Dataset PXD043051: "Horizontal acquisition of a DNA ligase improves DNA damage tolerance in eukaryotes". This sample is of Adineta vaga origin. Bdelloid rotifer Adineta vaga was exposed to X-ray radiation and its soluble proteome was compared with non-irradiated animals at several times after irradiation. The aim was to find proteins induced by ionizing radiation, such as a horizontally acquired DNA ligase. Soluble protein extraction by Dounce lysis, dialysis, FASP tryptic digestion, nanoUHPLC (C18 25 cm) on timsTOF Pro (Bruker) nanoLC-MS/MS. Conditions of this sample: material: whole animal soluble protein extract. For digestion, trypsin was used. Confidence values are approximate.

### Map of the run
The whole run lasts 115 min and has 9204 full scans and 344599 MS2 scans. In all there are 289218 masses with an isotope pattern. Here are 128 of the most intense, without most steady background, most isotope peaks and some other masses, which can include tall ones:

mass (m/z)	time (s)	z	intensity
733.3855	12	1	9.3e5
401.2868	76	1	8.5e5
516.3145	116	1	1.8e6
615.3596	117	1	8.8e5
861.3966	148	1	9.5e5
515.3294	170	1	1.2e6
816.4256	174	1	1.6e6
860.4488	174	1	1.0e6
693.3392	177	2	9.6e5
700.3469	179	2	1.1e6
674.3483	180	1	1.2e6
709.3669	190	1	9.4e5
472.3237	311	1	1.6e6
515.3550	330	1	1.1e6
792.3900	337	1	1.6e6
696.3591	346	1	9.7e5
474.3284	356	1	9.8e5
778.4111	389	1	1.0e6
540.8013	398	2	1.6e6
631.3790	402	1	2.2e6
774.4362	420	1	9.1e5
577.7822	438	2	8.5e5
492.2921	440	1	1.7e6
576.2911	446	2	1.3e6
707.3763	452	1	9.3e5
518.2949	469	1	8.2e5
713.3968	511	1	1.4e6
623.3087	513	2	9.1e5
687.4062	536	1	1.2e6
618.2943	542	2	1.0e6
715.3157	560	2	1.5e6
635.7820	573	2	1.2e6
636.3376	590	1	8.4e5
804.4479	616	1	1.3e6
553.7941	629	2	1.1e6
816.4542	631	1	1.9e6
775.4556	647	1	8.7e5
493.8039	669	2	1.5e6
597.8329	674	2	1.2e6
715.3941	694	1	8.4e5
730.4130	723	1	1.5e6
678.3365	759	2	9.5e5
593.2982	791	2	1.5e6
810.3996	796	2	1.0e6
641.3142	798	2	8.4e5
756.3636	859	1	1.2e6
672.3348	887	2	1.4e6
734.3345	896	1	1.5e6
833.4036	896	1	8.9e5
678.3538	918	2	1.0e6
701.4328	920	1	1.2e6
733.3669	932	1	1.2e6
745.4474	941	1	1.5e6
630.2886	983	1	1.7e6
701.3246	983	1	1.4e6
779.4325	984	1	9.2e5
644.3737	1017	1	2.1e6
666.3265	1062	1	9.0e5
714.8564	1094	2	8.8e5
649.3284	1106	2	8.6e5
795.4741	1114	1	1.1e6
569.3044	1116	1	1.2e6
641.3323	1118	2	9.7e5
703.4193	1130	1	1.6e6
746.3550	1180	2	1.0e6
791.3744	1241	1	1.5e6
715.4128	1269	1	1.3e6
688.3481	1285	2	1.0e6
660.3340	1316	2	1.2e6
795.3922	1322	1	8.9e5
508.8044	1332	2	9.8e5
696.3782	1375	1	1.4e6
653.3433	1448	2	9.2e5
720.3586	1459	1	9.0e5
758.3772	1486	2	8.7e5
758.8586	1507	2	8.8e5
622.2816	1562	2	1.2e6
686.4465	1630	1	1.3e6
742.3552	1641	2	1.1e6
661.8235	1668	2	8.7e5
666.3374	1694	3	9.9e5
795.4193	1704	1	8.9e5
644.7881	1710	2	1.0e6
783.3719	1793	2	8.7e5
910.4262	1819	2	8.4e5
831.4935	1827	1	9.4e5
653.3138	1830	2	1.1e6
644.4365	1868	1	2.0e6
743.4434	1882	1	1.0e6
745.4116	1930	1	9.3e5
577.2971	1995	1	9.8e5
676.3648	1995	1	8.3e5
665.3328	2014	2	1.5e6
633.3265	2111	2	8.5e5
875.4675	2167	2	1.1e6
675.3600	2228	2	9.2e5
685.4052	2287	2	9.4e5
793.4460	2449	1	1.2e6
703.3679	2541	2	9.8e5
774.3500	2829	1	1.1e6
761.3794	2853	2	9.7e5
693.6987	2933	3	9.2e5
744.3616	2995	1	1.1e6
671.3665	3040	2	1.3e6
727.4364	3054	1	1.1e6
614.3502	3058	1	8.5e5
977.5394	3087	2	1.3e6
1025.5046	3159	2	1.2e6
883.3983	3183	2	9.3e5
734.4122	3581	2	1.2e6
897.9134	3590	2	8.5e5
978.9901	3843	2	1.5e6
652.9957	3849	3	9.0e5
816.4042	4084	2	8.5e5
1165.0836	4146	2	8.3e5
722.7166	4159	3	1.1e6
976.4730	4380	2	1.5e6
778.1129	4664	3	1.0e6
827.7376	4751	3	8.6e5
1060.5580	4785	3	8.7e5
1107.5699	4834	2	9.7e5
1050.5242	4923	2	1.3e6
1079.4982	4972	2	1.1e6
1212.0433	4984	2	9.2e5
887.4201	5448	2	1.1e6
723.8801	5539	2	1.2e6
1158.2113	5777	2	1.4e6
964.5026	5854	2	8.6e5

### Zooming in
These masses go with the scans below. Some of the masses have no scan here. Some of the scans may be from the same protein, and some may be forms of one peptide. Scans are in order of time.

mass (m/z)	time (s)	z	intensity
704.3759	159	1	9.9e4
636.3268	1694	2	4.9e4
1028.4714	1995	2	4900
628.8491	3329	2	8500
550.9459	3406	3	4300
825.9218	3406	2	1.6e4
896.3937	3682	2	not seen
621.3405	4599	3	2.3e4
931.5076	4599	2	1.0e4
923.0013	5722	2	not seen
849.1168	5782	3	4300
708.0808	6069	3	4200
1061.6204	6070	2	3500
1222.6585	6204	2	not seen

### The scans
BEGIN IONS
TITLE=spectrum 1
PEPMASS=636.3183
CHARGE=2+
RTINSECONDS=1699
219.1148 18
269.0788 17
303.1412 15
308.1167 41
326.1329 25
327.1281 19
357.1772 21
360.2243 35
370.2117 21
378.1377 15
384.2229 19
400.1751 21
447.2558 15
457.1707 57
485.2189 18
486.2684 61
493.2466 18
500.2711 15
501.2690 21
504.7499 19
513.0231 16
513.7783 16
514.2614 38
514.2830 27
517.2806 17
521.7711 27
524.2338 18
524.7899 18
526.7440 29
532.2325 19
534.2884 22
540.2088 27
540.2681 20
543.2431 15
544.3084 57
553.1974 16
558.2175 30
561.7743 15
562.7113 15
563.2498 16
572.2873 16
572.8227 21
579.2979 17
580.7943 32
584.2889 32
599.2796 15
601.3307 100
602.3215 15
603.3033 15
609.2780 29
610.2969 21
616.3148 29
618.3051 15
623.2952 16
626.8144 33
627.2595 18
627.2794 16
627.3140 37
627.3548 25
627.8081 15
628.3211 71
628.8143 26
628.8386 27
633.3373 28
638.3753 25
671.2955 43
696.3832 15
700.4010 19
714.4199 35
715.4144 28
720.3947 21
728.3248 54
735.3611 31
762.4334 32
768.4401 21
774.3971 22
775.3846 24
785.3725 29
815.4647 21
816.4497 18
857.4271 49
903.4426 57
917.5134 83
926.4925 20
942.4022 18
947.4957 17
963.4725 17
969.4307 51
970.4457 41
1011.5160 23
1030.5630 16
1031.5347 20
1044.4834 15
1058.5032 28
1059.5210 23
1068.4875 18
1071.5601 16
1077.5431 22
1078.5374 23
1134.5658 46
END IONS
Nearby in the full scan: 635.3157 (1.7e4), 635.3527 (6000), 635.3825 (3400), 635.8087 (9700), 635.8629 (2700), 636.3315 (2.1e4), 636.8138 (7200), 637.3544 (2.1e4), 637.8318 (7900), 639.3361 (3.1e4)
Plausible peptides:
* HGMMTLGPSGVGK - confident
Fragment matches: [(360.2243, "y4"), (447.2558, "y5"), (544.3084, "y6"), (601.3307, "y7"), (714.4199, "y8"), (815.4647, "y9"), (1077.5431, "y11"), (1134.5658, "y12"), (326.1329, "b3"), (457.1707, "b4"), (558.2175, "b5"), (671.2955, "b6"), (728.3248, "b7"), (969.4307, "b10"), (485.2189, "b10++"), (1068.4875, "b11"), (1059.5210, "y11-H2O"), (308.1167, "b3-H2O"), (540.2088, "b5-H2O"), (627.3140, "precursor-H2O++"), (627.8081, "precursor-NH3++"), (1078.5374, "y11 M+1")]

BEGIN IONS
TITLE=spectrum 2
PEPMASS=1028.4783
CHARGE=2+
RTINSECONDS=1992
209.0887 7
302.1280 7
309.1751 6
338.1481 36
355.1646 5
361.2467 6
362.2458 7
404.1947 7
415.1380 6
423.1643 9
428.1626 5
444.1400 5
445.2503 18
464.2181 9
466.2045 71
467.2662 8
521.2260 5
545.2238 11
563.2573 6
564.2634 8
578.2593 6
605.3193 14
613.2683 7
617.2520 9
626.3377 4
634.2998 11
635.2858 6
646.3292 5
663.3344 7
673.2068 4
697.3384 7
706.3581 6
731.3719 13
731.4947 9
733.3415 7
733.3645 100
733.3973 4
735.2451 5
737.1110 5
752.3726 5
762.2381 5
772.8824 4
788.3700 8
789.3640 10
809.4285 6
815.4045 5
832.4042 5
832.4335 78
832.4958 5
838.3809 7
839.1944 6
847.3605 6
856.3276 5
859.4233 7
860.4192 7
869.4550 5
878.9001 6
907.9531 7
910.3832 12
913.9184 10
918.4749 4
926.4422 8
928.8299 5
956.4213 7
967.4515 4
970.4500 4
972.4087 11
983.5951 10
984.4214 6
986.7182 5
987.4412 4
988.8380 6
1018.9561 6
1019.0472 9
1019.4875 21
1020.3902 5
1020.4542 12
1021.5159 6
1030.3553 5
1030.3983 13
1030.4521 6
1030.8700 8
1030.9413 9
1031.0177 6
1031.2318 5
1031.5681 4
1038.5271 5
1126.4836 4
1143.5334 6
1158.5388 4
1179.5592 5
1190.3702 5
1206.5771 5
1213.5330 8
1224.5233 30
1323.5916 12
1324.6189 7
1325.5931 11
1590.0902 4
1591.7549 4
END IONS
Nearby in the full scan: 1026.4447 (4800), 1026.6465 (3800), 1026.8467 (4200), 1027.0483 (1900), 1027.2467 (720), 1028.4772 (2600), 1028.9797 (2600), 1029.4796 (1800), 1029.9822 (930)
Plausible peptides:
* AHEQPAVVPC(cam)C(cam)TTDETLK - confident
Fragment matches: [(361.2467, "y3"), (605.3193, "y5"), (706.3581, "y6"), (967.4515, "y8"), (1224.5233, "y10"), (1323.5916, "y11"), (338.1481, "b3"), (466.2045, "b4"), (563.2573, "b5"), (634.2998, "b6"), (733.3645, "b7"), (832.4335, "b8"), (815.4045, "b8-NH3"), (1019.4875, "precursor-H2O++"), (355.1646, "internal EQP"), (735.2451, "internal PC(cam)C(cam)TTD")]

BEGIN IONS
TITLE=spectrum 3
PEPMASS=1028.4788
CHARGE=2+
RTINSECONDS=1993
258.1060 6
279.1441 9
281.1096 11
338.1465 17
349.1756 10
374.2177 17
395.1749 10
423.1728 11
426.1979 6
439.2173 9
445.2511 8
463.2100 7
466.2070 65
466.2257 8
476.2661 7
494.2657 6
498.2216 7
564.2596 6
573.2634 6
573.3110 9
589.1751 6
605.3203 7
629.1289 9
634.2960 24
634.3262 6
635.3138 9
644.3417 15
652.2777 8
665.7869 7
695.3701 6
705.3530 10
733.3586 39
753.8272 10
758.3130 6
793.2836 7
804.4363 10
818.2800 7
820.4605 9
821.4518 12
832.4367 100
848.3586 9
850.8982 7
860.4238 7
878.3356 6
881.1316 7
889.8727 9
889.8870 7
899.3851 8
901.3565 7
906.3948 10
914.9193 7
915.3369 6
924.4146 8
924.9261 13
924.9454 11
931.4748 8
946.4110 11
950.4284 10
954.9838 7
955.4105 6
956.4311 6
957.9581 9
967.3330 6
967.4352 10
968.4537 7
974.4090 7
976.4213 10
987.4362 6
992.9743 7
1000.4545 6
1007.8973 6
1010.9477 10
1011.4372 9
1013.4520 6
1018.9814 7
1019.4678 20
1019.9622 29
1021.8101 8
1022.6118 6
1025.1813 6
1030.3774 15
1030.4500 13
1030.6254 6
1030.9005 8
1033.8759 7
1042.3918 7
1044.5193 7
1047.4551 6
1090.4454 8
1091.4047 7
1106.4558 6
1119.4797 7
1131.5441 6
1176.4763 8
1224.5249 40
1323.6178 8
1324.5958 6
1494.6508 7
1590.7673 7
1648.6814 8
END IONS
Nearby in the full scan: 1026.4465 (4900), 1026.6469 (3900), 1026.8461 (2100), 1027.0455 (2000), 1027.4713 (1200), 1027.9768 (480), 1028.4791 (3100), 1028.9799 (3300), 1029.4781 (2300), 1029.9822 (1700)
Same precursor as scan 2 and at about the same time. The peaks in common include scan 2's b4, b6, b7, b8, y5, y8, y10 and y11.
Plausible peptides:
* AHEQPAVVPC(cam)C(cam)TTDETLK - confident
Fragment matches: [(605.3203, "y5"), (967.4352, "y8"), (1224.5249, "y10"), (1323.6178, "y11"), (1590.7673, "y14"), (924.4146, "y16++"), (992.9743, "y17++"), (338.1465, "b3"), (466.2070, "b4"), (634.2960, "b6"), (733.3586, "b7"), (832.4367, "b8"), (848.3586, "b15++"), (955.4105, "b17++"), (950.4284, "y8-NH3"), (850.8982, "y15-H2O++"), (889.8727, "b16-H2O++"), (946.4110, "b17-H2O++"), (804.4363, "a8"), (1019.4678, "precursor-H2O++"), (1019.9622, "precursor-NH3++"), (426.1979, "internal EQPA")]

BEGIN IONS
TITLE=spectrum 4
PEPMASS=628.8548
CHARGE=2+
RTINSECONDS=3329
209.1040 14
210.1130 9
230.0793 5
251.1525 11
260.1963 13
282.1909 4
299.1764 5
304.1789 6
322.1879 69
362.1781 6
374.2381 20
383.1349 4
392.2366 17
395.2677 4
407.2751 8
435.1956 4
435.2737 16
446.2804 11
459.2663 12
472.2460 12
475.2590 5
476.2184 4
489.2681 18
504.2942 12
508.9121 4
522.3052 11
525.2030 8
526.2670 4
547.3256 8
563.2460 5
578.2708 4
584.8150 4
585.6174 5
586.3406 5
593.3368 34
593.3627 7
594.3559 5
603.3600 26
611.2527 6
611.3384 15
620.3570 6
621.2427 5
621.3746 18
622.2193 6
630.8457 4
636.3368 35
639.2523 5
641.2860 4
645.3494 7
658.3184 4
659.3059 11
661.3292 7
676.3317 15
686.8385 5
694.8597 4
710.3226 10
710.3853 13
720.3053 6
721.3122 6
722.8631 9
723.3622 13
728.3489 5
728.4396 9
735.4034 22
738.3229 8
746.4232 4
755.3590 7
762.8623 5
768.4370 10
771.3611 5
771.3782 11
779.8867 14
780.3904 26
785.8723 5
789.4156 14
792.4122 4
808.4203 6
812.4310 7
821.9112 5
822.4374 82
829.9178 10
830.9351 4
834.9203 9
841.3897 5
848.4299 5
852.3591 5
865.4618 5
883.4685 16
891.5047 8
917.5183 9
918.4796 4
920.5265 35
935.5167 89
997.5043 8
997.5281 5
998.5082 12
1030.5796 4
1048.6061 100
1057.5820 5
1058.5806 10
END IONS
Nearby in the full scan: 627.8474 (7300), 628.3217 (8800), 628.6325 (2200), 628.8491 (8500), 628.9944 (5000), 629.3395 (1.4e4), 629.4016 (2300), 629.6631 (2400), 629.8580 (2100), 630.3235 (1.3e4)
Plausible peptides:
* AHLLSVFDNIK - confident
Fragment matches: [(260.1963, "y2"), (374.2381, "y3"), (489.2681, "y4"), (636.3368, "y5"), (735.4034, "y6"), (822.4374, "y7"), (935.5167, "y8"), (1048.6061, "y9"), (593.3368, "y10++"), (209.1040, "b2"), (322.1879, "b3"), (435.2737, "b4"), (522.3052, "b5"), (621.3746, "b6"), (768.4370, "b7"), (883.4685, "b8"), (997.5043, "b9"), (472.2460, "y4-NH3"), (917.5183, "y8-H2O"), (304.1789, "b3-H2O"), (504.2942, "b5-H2O"), (603.3600, "b6-H2O"), (865.4618, "b8-H2O"), (407.2751, "a4"), (230.0793, "internal DN"), (251.1525, "internal HL"), (476.2184, "internal VFDN")]
Apparently also in the isolation window: INVNGNDTHPIYTWLK, 3+, precursor 628.99. Ions: y3 446.2804, y4 547.3256, y5 710.3853, y7 920.5265, y8 1057.5820

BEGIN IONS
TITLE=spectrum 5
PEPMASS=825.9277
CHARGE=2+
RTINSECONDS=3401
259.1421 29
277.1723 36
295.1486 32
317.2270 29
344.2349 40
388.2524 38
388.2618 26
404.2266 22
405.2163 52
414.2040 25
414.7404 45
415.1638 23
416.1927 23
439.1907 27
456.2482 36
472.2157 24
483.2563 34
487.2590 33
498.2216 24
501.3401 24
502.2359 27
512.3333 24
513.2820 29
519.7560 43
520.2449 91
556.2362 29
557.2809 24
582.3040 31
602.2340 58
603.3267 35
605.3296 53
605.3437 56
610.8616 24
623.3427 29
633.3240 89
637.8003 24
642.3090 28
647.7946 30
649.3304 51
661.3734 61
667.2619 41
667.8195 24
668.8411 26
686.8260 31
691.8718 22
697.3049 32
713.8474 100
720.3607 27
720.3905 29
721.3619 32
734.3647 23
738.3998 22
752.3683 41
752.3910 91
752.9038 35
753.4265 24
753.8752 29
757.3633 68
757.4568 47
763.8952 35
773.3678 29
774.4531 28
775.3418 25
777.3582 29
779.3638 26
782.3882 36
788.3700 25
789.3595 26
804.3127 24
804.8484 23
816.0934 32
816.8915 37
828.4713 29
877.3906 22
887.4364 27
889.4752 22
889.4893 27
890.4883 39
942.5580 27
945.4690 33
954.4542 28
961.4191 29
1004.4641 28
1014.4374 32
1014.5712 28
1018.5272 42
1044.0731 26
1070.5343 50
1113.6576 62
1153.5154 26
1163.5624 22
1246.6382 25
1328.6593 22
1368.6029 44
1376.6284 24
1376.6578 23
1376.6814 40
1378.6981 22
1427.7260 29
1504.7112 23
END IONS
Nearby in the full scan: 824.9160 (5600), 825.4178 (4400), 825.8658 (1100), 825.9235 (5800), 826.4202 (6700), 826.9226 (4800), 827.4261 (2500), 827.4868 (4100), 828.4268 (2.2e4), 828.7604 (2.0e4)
Plausible peptides:
* FKEDIEDIC(cam)IAAVK - confident
Fragment matches: [(388.2524, "y4"), (501.3401, "y5"), (661.3734, "y6"), (774.4531, "y7"), (889.4752, "y8"), (1018.5272, "y9"), (1246.6382, "y11"), (752.3910, "y13++"), (405.2163, "b3"), (520.2449, "b4"), (633.3240, "b5"), (877.3906, "b7"), (667.8195, "b11++"), (1504.7112, "b13"), (259.1421, "b2-NH3"), (502.2359, "b4-H2O"), (605.3296, "a5")]

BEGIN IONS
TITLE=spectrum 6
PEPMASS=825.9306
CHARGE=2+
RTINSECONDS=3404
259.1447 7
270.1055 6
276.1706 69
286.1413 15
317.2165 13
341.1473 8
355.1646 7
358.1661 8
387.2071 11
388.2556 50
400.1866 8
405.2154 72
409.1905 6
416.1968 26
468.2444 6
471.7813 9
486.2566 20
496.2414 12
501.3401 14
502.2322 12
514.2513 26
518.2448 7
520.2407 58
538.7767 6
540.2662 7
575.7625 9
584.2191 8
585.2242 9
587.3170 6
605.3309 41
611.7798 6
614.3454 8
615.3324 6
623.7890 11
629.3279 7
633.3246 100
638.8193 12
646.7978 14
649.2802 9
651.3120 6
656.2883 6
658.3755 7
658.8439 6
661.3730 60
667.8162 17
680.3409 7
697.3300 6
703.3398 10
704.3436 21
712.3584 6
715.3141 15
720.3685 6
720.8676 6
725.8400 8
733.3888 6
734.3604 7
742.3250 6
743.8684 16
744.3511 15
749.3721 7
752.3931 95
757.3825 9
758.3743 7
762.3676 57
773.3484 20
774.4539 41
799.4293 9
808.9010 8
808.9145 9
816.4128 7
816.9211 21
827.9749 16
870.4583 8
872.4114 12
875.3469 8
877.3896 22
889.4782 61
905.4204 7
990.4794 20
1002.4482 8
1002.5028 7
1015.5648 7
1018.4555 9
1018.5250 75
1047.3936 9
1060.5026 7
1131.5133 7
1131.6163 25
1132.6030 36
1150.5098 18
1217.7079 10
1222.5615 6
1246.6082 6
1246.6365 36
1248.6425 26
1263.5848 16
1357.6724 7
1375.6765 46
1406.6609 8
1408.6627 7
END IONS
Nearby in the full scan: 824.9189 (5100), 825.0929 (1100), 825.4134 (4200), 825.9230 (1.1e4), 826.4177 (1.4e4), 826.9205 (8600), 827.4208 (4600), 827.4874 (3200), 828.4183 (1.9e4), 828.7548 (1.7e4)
Same precursor as scan 5 and at about the same time. Shared peaks include scan 5's y4, y5, y6, y7, y8, y9, y11 and y13++.
Plausible peptides:
* FKEDIEDIC(cam)IAAVK - confident
Fragment matches: [(317.2165, "y3"), (388.2556, "y4"), (501.3401, "y5"), (661.3730, "y6"), (774.4539, "y7"), (889.4782, "y8"), (1018.5250, "y9"), (1131.6163, "y10"), (1246.6365, "y11"), (1375.6765, "y12"), (752.3931, "y13++"), (276.1706, "b2"), (405.2154, "b3"), (520.2407, "b4"), (633.3246, "b5"), (762.3676, "b6"), (877.3896, "b7"), (990.4794, "b8"), (1150.5098, "b9"), (575.7625, "b9++"), (1263.5848, "b10"), (667.8162, "b11++"), (703.3398, "b12++"), (1357.6724, "y12-H2O"), (259.1447, "b2-NH3"), (387.2071, "b3-H2O"), (502.2322, "b4-H2O"), (744.3511, "b6-H2O"), (623.7890, "b10-NH3++"), (743.8684, "b13-H2O++"), (605.3309, "a5"), (816.9211, "precursor-H2O++"), (416.1968, "internal C(cam)IAA"), (486.2566, "internal KEDI")]

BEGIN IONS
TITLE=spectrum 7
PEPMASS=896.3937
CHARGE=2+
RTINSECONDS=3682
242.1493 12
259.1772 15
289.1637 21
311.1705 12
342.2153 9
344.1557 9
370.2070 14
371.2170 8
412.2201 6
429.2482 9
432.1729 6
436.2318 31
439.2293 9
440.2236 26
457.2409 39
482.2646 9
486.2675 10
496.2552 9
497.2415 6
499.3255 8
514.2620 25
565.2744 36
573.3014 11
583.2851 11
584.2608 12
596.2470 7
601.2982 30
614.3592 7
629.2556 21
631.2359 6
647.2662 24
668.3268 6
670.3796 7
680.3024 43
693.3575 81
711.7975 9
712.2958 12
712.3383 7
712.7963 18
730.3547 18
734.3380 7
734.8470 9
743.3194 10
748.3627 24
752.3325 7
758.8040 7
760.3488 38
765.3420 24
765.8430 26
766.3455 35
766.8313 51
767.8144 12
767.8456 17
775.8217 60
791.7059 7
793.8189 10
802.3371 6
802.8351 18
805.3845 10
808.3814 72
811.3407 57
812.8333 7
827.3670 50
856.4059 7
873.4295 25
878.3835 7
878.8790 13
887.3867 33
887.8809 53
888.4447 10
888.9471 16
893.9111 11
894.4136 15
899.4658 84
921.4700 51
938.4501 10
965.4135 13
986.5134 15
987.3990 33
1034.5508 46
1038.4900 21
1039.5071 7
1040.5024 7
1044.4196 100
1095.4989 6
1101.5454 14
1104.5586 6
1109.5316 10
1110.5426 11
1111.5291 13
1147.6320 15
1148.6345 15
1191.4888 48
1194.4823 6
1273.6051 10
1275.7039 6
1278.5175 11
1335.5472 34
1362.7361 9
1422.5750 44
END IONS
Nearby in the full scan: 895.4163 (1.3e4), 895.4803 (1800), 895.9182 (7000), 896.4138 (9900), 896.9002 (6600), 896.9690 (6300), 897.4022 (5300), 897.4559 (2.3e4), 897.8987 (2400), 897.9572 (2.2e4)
Plausible peptides:
* GLAQSGSFGC(cam)FDEFNR - confident
Fragment matches: [(289.1637, "y2"), (436.2318, "y3"), (565.2744, "y4"), (680.3024, "y5"), (827.3670, "y6"), (987.3990, "y7"), (1044.4196, "y8"), (1191.4888, "y9"), (596.2470, "y9++"), (1278.5175, "y10"), (1335.5472, "y11"), (1422.5750, "y12"), (711.7975, "y12++"), (775.8217, "y13++"), (811.3407, "y14++"), (242.1493, "b3"), (370.2070, "b4"), (457.2409, "b5"), (514.2620, "b6"), (601.2982, "b7"), (748.3627, "b8"), (805.3845, "b9"), (965.4135, "b10"), (802.3371, "y14-H2O++"), (802.8351, "y14-NH3++"), (439.2293, "b5-H2O"), (496.2552, "b6-H2O"), (497.2415, "b6-NH3"), (583.2851, "b7-H2O"), (584.2608, "b7-NH3"), (730.3547, "b8-H2O"), (342.2153, "a4"), (429.2482, "a5"), (486.2675, "a6"), (573.3014, "a7"), (887.3867, "precursor-H2O++"), (887.8809, "precursor-NH3++"), (344.1557, "internal AQSG"), (712.2958, "y12++ M+1"), (712.7963, "y12++ M+2")]

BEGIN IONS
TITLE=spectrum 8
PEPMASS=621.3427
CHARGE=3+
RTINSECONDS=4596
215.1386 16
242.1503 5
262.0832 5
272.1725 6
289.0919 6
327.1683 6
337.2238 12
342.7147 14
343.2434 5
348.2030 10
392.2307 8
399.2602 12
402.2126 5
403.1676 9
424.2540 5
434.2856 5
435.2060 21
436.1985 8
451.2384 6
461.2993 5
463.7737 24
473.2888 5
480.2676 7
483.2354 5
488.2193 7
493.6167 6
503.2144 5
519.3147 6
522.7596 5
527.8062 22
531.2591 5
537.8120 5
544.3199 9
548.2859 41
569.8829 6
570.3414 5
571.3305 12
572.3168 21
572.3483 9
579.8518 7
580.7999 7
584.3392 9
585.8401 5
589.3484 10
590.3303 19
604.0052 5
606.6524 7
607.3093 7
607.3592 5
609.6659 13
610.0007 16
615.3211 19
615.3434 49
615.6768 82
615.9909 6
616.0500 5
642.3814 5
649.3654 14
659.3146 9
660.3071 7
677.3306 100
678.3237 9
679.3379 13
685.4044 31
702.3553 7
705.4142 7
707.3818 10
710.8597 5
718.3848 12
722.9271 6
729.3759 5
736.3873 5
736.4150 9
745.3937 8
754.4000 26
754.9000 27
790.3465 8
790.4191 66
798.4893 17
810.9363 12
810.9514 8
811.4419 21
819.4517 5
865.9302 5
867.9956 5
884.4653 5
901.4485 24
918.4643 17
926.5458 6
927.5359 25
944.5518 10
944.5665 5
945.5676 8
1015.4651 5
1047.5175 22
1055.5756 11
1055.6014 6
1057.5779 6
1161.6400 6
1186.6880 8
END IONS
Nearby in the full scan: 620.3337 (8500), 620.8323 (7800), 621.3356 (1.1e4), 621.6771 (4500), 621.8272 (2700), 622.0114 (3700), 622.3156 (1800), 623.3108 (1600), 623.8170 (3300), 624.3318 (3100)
Plausible peptides:
* QLLPHLLEQLELC(cam)QK - confident
Fragment matches: [(435.2060, "y3"), (548.2859, "y4"), (677.3306, "y5"), (790.4191, "y6"), (918.4643, "y7"), (1047.5175, "y8"), (580.7999, "y9++"), (754.4000, "y12++"), (810.9363, "y13++"), (242.1503, "b2"), (589.3484, "b5"), (944.5518, "b8"), (531.2591, "y4-NH3"), (659.3146, "y5-H2O"), (660.3071, "y5-NH3"), (901.4485, "y7-NH3"), (745.3937, "y12-H2O++"), (337.2238, "b3-H2O"), (571.3305, "b5-H2O"), (572.3168, "b5-NH3"), (685.4044, "b6-NH3"), (342.7147, "b6-H2O++"), (798.4893, "b7-NH3"), (399.2602, "b7-H2O++"), (926.5458, "b8-H2O"), (927.5359, "b8-NH3"), (463.7737, "b8-H2O++"), (1055.5756, "b9-NH3"), (527.8062, "b9-H2O++"), (584.3392, "b10-H2O++"), (649.3654, "b11-NH3++"), (705.4142, "b12-H2O++"), (615.3434, "precursor-H2O+++"), (615.6768, "precursor-NH3+++"), (348.2030, "internal LPH"), (403.1676, "internal ELC(cam)"), (590.3303, "internal PHLLE"), (718.3848, "internal PHLLEQ"), (754.9000, "y12++ M+1"), (811.4419, "y13++ M+1")]

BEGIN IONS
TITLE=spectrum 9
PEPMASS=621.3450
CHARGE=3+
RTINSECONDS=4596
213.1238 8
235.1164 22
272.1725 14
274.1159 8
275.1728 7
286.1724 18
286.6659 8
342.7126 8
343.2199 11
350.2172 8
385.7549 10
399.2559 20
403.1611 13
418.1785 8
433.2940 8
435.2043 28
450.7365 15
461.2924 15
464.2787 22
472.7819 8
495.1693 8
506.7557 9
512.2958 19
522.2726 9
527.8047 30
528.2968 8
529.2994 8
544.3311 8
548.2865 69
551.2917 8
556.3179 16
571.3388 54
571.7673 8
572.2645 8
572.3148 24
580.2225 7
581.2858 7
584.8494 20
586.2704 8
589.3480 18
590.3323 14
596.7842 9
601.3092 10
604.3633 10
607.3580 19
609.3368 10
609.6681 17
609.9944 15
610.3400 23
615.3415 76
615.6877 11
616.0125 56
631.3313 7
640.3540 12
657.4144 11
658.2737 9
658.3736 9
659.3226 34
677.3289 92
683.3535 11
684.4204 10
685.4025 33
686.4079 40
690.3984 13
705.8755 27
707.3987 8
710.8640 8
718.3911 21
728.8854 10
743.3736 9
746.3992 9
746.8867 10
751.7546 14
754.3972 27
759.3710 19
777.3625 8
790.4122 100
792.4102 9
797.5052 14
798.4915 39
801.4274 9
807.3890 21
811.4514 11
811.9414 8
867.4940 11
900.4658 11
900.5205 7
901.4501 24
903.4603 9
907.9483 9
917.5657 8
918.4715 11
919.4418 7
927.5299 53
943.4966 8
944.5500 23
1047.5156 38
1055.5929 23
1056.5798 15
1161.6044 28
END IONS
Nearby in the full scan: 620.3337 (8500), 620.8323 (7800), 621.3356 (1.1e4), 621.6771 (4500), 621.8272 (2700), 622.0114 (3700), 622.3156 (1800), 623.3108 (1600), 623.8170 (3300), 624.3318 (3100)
Same precursor as scan 8 and at about the same time. The peaks in common include scan 8's b8, y3, y4, y5, y6, y7, y8 and y12++.
Plausible peptides:
* QLLPHLLEQLELC(cam)QK - confident
Fragment matches: [(275.1728, "y2"), (435.2043, "y3"), (548.2865, "y4"), (677.3289, "y5"), (790.4122, "y6"), (918.4715, "y7"), (1047.5156, "y8"), (705.8755, "y11++"), (754.3972, "y12++"), (867.4940, "y14++"), (589.3480, "b5"), (944.5500, "b8"), (472.7819, "b8++"), (418.1785, "y3-NH3"), (659.3226, "y5-H2O"), (900.4658, "y7-H2O"), (901.4501, "y7-NH3"), (450.7365, "y7-H2O++"), (571.3388, "b5-H2O"), (572.3148, "b5-NH3"), (286.1724, "b5-H2O++"), (286.6659, "b5-NH3++"), (684.4204, "b6-H2O"), (685.4025, "b6-NH3"), (342.7126, "b6-H2O++"), (797.5052, "b7-H2O"), (798.4915, "b7-NH3"), (399.2559, "b7-H2O++"), (927.5299, "b8-NH3"), (1055.5929, "b9-NH3"), (527.8047, "b9-H2O++"), (528.2968, "b9-NH3++"), (615.3415, "precursor-H2O+++"), (590.3323, "internal PHLLE"), (718.3911, "internal PHLLEQ")]

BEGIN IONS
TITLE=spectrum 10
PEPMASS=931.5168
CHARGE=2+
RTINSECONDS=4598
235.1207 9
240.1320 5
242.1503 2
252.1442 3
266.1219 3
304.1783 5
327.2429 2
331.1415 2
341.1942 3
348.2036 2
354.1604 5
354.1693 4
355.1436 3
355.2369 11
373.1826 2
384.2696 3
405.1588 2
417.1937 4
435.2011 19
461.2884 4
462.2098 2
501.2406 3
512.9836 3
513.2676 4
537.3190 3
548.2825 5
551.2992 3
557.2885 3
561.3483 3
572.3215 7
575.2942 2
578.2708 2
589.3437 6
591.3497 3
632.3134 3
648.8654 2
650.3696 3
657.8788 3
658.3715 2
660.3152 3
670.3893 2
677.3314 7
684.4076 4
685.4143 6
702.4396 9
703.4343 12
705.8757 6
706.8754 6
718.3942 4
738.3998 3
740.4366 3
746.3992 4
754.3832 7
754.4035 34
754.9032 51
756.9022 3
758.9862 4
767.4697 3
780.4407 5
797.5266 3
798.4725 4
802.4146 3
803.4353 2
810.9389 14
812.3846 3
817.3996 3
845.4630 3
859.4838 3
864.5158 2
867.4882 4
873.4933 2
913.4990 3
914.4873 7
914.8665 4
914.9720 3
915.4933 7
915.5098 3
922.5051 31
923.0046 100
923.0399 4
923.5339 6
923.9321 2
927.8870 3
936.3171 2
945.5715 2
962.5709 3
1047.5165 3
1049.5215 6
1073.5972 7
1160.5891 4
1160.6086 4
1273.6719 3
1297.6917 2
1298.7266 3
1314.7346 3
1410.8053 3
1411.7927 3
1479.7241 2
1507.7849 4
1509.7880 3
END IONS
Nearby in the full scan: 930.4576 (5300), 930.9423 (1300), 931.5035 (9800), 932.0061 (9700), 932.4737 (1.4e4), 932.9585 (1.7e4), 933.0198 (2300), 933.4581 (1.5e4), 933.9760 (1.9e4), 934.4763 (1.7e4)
The same neutral mass as scan 9, in a different charge state and at about the same time. The peaks in common include scan 9's b5, y3, y4, y5, y8, y11++, y12++ and y14++.
Plausible peptides:
* QLLPHLLEQLELC(cam)QK - confident
Fragment matches: [(435.2011, "y3"), (548.2825, "y4"), (677.3314, "y5"), (1047.5165, "y8"), (1160.5891, "y9"), (1273.6719, "y10"), (705.8757, "y11++"), (1507.7849, "y12"), (754.4035, "y12++"), (810.9389, "y13++"), (867.4882, "y14++"), (242.1503, "b2"), (355.2369, "b3"), (589.3437, "b5"), (702.4396, "b6"), (1314.7346, "b11"), (657.8788, "b11++"), (417.1937, "y3-H2O"), (660.3152, "y5-NH3"), (802.4146, "y13-NH3++"), (572.3215, "b5-NH3"), (684.4076, "b6-H2O"), (685.4143, "b6-NH3"), (798.4725, "b7-NH3"), (1297.6917, "b11-NH3"), (648.8654, "b11-H2O++"), (1410.8053, "b12-NH3"), (327.2429, "a3"), (561.3483, "a5"), (922.5051, "precursor-H2O++"), (923.0046, "precursor-NH3++"), (235.1207, "internal PH"), (348.2036, "internal LPH"), (461.2884, "internal LLPH"), (718.3942, "internal PHLLEQ"), (754.9032, "y12++ M+1")]

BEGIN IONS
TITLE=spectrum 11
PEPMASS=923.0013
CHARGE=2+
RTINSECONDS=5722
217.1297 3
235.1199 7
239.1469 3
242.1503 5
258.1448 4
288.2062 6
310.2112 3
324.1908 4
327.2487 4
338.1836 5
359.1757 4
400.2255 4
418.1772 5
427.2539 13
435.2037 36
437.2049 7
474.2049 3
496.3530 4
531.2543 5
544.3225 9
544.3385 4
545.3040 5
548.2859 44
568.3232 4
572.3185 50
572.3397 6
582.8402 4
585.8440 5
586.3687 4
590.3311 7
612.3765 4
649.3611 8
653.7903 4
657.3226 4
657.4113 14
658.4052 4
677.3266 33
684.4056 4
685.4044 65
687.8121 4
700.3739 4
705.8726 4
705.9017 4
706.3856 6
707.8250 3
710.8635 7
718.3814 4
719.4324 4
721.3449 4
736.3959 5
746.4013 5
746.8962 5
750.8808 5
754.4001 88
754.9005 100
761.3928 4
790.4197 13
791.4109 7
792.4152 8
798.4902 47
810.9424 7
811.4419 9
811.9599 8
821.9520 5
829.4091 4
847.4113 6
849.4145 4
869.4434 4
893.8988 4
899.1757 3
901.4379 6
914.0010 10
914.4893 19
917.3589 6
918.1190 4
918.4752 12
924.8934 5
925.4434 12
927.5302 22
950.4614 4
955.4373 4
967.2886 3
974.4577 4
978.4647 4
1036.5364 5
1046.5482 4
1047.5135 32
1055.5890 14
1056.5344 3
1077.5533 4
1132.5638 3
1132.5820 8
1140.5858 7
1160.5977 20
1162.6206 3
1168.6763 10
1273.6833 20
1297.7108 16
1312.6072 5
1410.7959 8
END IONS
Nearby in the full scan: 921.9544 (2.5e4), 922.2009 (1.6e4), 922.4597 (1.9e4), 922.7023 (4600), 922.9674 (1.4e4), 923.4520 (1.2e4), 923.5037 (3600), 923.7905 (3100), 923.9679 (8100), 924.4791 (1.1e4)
Relative to scan 8, the neutral mass is about 17.02 Da lighter. The peaks in common include that scan's y3, y4, y5, y6, y7, y8, y12++ and y13++. Moved by the same mass: scan 8's b5 to 572.3185, b8 to 927.5302.
Plausible peptides:
* (pyro)-QLLPHLLEQLELC(cam)QK - confident
Fragment matches: [(435.2037, "y3"), (548.2859, "y4"), (677.3266, "y5"), (790.4197, "y6"), (918.4752, "y7"), (1047.5135, "y8"), (1160.5977, "y9"), (1273.6833, "y10"), (705.8726, "y11++"), (754.4001, "y12++"), (810.9424, "y13++"), (572.3185, "b5"), (685.4044, "b6"), (798.4902, "b7"), (927.5302, "b8"), (1055.5890, "b9"), (1168.6763, "b10"), (1297.7108, "b11"), (649.3611, "b11++"), (1410.7959, "b12"), (705.9017, "b12++"), (258.1448, "y2-NH3"), (418.1772, "y3-NH3"), (531.2543, "y4-NH3"), (901.4379, "y7-NH3"), (310.2112, "a3"), (544.3225, "a5"), (657.4113, "a6"), (914.0010, "precursor-H2O++"), (914.4893, "precursor-NH3++"), (235.1199, "internal PH"), (242.1503, "internal QL"), (590.3311, "internal PHLLE"), (754.9005, "y12++ M+1"), (811.4419, "y13++ M+1")]

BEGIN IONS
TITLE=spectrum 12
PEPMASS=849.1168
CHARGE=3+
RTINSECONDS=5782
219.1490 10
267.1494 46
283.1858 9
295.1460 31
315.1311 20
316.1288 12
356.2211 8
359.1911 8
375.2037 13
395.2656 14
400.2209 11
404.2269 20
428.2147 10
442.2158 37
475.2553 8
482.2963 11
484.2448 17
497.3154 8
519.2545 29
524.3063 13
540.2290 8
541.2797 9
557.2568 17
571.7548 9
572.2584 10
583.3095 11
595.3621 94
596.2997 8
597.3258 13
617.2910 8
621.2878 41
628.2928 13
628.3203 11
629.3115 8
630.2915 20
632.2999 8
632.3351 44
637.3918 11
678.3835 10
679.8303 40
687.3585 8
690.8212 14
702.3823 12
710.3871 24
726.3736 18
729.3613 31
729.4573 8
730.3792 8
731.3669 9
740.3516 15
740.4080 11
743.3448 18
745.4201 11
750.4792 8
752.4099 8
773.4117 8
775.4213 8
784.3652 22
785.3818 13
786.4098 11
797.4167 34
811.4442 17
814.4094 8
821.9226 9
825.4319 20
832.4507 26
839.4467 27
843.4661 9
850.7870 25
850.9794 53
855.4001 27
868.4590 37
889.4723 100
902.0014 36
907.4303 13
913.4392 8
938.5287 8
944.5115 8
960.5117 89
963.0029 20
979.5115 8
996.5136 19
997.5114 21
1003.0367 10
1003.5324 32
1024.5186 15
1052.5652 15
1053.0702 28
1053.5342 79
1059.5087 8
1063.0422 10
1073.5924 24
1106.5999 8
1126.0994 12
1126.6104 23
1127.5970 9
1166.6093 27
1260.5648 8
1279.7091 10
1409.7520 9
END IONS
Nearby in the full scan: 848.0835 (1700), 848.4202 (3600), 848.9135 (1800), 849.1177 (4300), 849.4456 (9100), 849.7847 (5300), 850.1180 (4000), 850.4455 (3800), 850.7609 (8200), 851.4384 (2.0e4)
Plausible peptides:
* FFFVSDPALLEILGQASDPHTIK - confident
Fragment matches: [(595.3621, "y5"), (710.3871, "y6"), (797.4167, "y7"), (868.4590, "y8"), (996.5136, "y9"), (1053.5342, "y10"), (1166.6093, "y11"), (1279.7091, "y12"), (902.0014, "y17++"), (1003.0367, "y19++"), (1052.5652, "y20++"), (1126.0994, "y21++"), (295.1460, "b2"), (442.2158, "b3"), (541.2797, "b4"), (628.3203, "b5"), (743.3448, "b6"), (1024.5186, "b9"), (752.4099, "y14-H2O++"), (267.1494, "a2"), (356.2211, "internal LLE"), (395.2656, "internal PALL"), (524.3063, "internal PALLE"), (637.3918, "internal PALLEI"), (997.5114, "y9 M+1"), (1053.0702, "y20++ M+1"), (1126.6104, "y21++ M+1")]
Apparently also in the isolation window: LNFIDVATGSLGQGLGFASGMAYAGK, 3+, precursor 849.10. Ions: b3 375.2037, b6 702.3823, y8 784.3652, y9 855.4001

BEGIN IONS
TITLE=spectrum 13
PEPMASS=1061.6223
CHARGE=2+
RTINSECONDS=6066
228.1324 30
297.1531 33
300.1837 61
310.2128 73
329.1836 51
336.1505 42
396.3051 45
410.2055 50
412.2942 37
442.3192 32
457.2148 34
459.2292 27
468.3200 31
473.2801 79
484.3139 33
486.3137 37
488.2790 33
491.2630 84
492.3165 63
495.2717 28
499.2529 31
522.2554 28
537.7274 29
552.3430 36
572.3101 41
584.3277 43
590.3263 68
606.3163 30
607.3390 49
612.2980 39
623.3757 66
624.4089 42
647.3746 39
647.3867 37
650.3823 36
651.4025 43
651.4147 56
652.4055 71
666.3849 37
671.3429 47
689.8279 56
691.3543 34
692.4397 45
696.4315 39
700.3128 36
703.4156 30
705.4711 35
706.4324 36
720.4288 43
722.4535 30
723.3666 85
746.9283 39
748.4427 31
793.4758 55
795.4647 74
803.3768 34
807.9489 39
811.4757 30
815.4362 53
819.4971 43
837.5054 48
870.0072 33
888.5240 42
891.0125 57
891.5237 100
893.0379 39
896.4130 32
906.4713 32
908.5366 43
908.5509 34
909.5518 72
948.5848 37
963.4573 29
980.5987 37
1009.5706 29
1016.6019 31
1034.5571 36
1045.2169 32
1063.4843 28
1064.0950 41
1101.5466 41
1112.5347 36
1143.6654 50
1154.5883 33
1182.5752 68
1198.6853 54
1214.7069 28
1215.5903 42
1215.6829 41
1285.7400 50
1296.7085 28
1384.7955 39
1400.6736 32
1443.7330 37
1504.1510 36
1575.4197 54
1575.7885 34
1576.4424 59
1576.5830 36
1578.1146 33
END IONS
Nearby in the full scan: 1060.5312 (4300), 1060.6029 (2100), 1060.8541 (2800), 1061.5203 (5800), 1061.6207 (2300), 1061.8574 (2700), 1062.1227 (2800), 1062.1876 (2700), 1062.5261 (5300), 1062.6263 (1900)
Plausible peptides:
* IDLPVLSVAAQQIAIVLAC(cam)K - fairly confident
Fragment matches: [(491.2630, "y4"), (590.3263, "y5"), (703.4156, "y6"), (1143.6654, "y10"), (1214.7069, "y11"), (1285.7400, "y12"), (1384.7955, "y13"), (891.0125, "y17++"), (651.4025, "b6"), (837.5054, "b8"), (908.5509, "b9"), (720.4288, "b7-H2O"), (819.4971, "b8-H2O")]

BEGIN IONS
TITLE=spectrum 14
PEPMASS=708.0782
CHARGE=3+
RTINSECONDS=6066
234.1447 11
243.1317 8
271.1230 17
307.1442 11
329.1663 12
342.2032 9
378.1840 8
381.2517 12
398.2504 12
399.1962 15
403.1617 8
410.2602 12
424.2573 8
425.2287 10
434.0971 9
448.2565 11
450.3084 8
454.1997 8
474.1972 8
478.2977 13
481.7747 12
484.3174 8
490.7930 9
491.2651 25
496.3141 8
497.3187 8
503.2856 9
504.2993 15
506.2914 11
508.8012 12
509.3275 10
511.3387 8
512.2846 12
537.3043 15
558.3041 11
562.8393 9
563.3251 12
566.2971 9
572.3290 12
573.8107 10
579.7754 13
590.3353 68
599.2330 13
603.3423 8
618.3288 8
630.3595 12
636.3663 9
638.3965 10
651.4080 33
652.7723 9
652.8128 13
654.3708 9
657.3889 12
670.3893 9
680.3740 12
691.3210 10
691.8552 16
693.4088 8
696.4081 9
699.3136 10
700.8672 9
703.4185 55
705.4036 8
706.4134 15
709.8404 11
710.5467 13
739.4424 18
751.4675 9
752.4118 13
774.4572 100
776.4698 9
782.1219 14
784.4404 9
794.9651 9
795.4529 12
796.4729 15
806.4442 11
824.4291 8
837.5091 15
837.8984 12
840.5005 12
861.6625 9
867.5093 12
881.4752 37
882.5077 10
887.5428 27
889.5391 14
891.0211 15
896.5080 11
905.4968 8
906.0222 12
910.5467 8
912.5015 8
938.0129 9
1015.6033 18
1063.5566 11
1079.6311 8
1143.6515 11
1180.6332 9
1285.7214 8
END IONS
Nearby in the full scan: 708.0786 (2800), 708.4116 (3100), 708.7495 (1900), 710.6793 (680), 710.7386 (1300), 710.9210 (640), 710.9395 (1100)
Same neutral mass as scan 13, at another charge and at about the same time. Recurring here: that scan's b6, b8, y4, y5, y6, y10, y12 and y17++.
Plausible peptides:
* IDLPVLSVAAQQIAIVLAC(cam)K - confident
Fragment matches: [(307.1442, "y2"), (378.1840, "y3"), (491.2651, "y4"), (590.3353, "y5"), (703.4185, "y6"), (774.4572, "y7"), (887.5428, "y8"), (1015.6033, "y9"), (1143.6515, "y10"), (572.3290, "y10++"), (1285.7214, "y12"), (891.0211, "y17++"), (670.3893, "y19+++"), (342.2032, "b3"), (651.4080, "b6"), (837.5091, "b8"), (784.4404, "y15-NH3++"), (882.5077, "y17-NH3++"), (399.1962, "internal AAQQ"), (496.3141, "internal PVLSV")]

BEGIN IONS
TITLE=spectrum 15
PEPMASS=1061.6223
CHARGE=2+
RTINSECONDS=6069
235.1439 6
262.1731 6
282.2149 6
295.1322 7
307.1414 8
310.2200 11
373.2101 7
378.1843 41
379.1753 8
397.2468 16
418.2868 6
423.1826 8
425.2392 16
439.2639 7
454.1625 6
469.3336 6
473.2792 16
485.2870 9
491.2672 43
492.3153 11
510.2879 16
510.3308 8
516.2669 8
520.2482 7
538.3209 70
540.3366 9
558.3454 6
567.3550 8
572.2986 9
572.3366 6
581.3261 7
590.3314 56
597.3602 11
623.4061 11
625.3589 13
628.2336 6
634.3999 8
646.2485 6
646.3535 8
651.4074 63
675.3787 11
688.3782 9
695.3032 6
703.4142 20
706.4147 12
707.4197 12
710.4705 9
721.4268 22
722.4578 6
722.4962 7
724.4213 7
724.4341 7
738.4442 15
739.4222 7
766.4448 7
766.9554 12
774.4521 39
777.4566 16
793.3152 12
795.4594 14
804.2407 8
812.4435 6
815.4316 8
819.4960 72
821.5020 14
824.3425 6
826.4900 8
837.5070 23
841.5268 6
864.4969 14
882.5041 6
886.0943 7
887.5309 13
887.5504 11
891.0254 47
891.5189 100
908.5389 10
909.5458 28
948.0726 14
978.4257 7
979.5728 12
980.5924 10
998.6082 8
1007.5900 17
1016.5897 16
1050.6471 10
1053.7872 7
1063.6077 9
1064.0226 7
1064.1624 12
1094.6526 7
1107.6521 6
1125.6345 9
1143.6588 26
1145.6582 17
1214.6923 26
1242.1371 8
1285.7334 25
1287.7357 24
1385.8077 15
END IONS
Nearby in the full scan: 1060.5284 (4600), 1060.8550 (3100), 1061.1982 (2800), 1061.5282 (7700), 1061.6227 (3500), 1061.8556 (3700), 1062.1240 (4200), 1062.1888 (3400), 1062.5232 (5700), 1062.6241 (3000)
The same precursor as scan 13 and at about the same time. The peaks in common include scan 13's b9, y4, y5, y6, y10, y11, y12 and y17++.
Plausible peptides:
* IDLPVLSVAAQQIAIVLAC(cam)K - confident
Fragment matches: [(307.1414, "y2"), (378.1843, "y3"), (491.2672, "y4"), (590.3314, "y5"), (703.4142, "y6"), (774.4521, "y7"), (887.5309, "y8"), (1143.6588, "y10"), (572.3366, "y10++"), (1214.6923, "y11"), (1285.7334, "y12"), (891.0254, "y17++"), (439.2639, "b4"), (538.3209, "b5"), (651.4074, "b6"), (738.4442, "b7"), (837.5070, "b8"), (908.5389, "b9"), (979.5728, "b10"), (1107.6521, "b11"), (882.5041, "y17-NH3++"), (819.4960, "b8-H2O"), (510.3308, "a5"), (397.2468, "internal PVLS"), (425.2392, "internal DLPV")]

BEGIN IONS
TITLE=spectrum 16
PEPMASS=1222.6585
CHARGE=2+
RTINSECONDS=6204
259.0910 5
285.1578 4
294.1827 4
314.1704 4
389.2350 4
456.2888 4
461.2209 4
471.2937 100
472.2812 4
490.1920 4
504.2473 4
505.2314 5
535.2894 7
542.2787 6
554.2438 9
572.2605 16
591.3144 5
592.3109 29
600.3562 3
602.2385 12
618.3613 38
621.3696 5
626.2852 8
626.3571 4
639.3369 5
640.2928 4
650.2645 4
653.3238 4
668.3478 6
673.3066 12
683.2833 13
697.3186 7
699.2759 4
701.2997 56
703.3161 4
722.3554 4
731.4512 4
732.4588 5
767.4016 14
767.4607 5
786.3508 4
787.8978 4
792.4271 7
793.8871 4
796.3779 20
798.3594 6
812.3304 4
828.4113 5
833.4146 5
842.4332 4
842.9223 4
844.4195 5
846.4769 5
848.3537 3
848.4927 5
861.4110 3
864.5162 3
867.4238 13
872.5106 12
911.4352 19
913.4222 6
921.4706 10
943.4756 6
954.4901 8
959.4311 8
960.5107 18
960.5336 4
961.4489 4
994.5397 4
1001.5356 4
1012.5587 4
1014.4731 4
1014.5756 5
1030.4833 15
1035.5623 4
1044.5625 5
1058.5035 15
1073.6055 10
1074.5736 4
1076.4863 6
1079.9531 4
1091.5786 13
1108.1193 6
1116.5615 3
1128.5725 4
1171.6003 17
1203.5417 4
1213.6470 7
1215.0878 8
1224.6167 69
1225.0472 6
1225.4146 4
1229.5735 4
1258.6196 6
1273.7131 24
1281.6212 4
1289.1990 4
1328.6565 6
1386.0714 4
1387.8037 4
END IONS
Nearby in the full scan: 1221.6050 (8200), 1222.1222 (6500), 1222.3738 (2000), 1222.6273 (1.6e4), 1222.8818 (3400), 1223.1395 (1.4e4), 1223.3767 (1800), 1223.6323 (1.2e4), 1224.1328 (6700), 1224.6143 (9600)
Plausible peptides:
* LVDEDEPLFISLINDLFPNIK - confident
Fragment matches: [(471.2937, "y4"), (618.3613, "y5"), (731.4512, "y6"), (846.4769, "y7"), (960.5107, "y8"), (1073.6055, "y9"), (1273.7131, "y11"), (872.5106, "y15++"), (994.5397, "y17++"), (1116.5615, "y19++"), (572.2605, "b5"), (701.2997, "b6"), (798.3594, "b7"), (911.4352, "b8"), (1058.5035, "b9"), (1171.6003, "b10"), (1258.6196, "b11"), (943.4756, "y8-NH3"), (554.2438, "b5-H2O"), (683.2833, "b6-H2O"), (673.3066, "a6"), (1213.6470, "precursor-H2O++")]

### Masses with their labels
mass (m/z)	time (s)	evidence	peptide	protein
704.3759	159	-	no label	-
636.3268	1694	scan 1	HGMMTLGPSGVGK	AAA+ ATPase domain-containing protein (A0A814APE8)
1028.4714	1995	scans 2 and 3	AHEQPAVVPC(cam)C(cam)TTDETLK	AAA+ ATPase domain-containing protein (A0A814APE8)
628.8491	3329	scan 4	AHLLSVFDNIK	AAA+ ATPase domain-containing protein (A0A814APE8)
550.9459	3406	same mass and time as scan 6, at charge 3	FKEDIEDIC(cam)IAAVK	AAA+ ATPase domain-containing protein (A0A814APE8)
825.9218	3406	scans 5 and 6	FKEDIEDIC(cam)IAAVK	AAA+ ATPase domain-containing protein (A0A814APE8)
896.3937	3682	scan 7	GLAQSGSFGC(cam)FDEFNR	AAA+ ATPase domain-containing protein (A0A814APE8)
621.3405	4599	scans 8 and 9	QLLPHLLEQLELC(cam)QK	AAA+ ATPase domain-containing protein (A0A814APE8)
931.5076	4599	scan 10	QLLPHLLEQLELC(cam)QK	AAA+ ATPase domain-containing protein (A0A814APE8)
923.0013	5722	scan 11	(pyro)-QLLPHLLEQLELC(cam)QK	AAA+ ATPase domain-containing protein (A0A814APE8)
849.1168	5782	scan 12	FFFVSDPALLEILGQASDPHTIK	AAA+ ATPase domain-containing protein (A0A814APE8)
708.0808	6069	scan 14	IDLPVLSVAAQQIAIVLAC(cam)K	AAA+ ATPase domain-containing protein (A0A814APE8)
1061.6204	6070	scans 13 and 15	IDLPVLSVAAQQIAIVLAC(cam)K	AAA+ ATPase domain-containing protein (A0A814APE8)
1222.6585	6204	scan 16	LVDEDEPLFISLINDLFPNIK	AAA+ ATPase domain-containing protein (A0A814APE8)

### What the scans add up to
- Scans 1, 2, 3, 4, 5, 6, 7, 8, 9, 10, 11, 12, 13, 14, 15 and 16: 9 peptides of AAA+ ATPase domain-containing protein (EDS130_LOCUS10542, A0A814APE8, Adineta ricciae). These scans cover residues 1650-1663, 1792-1824, 1840-1873, 2145-2180, 2317-2337 and 2380-2392 of its 4768 residues.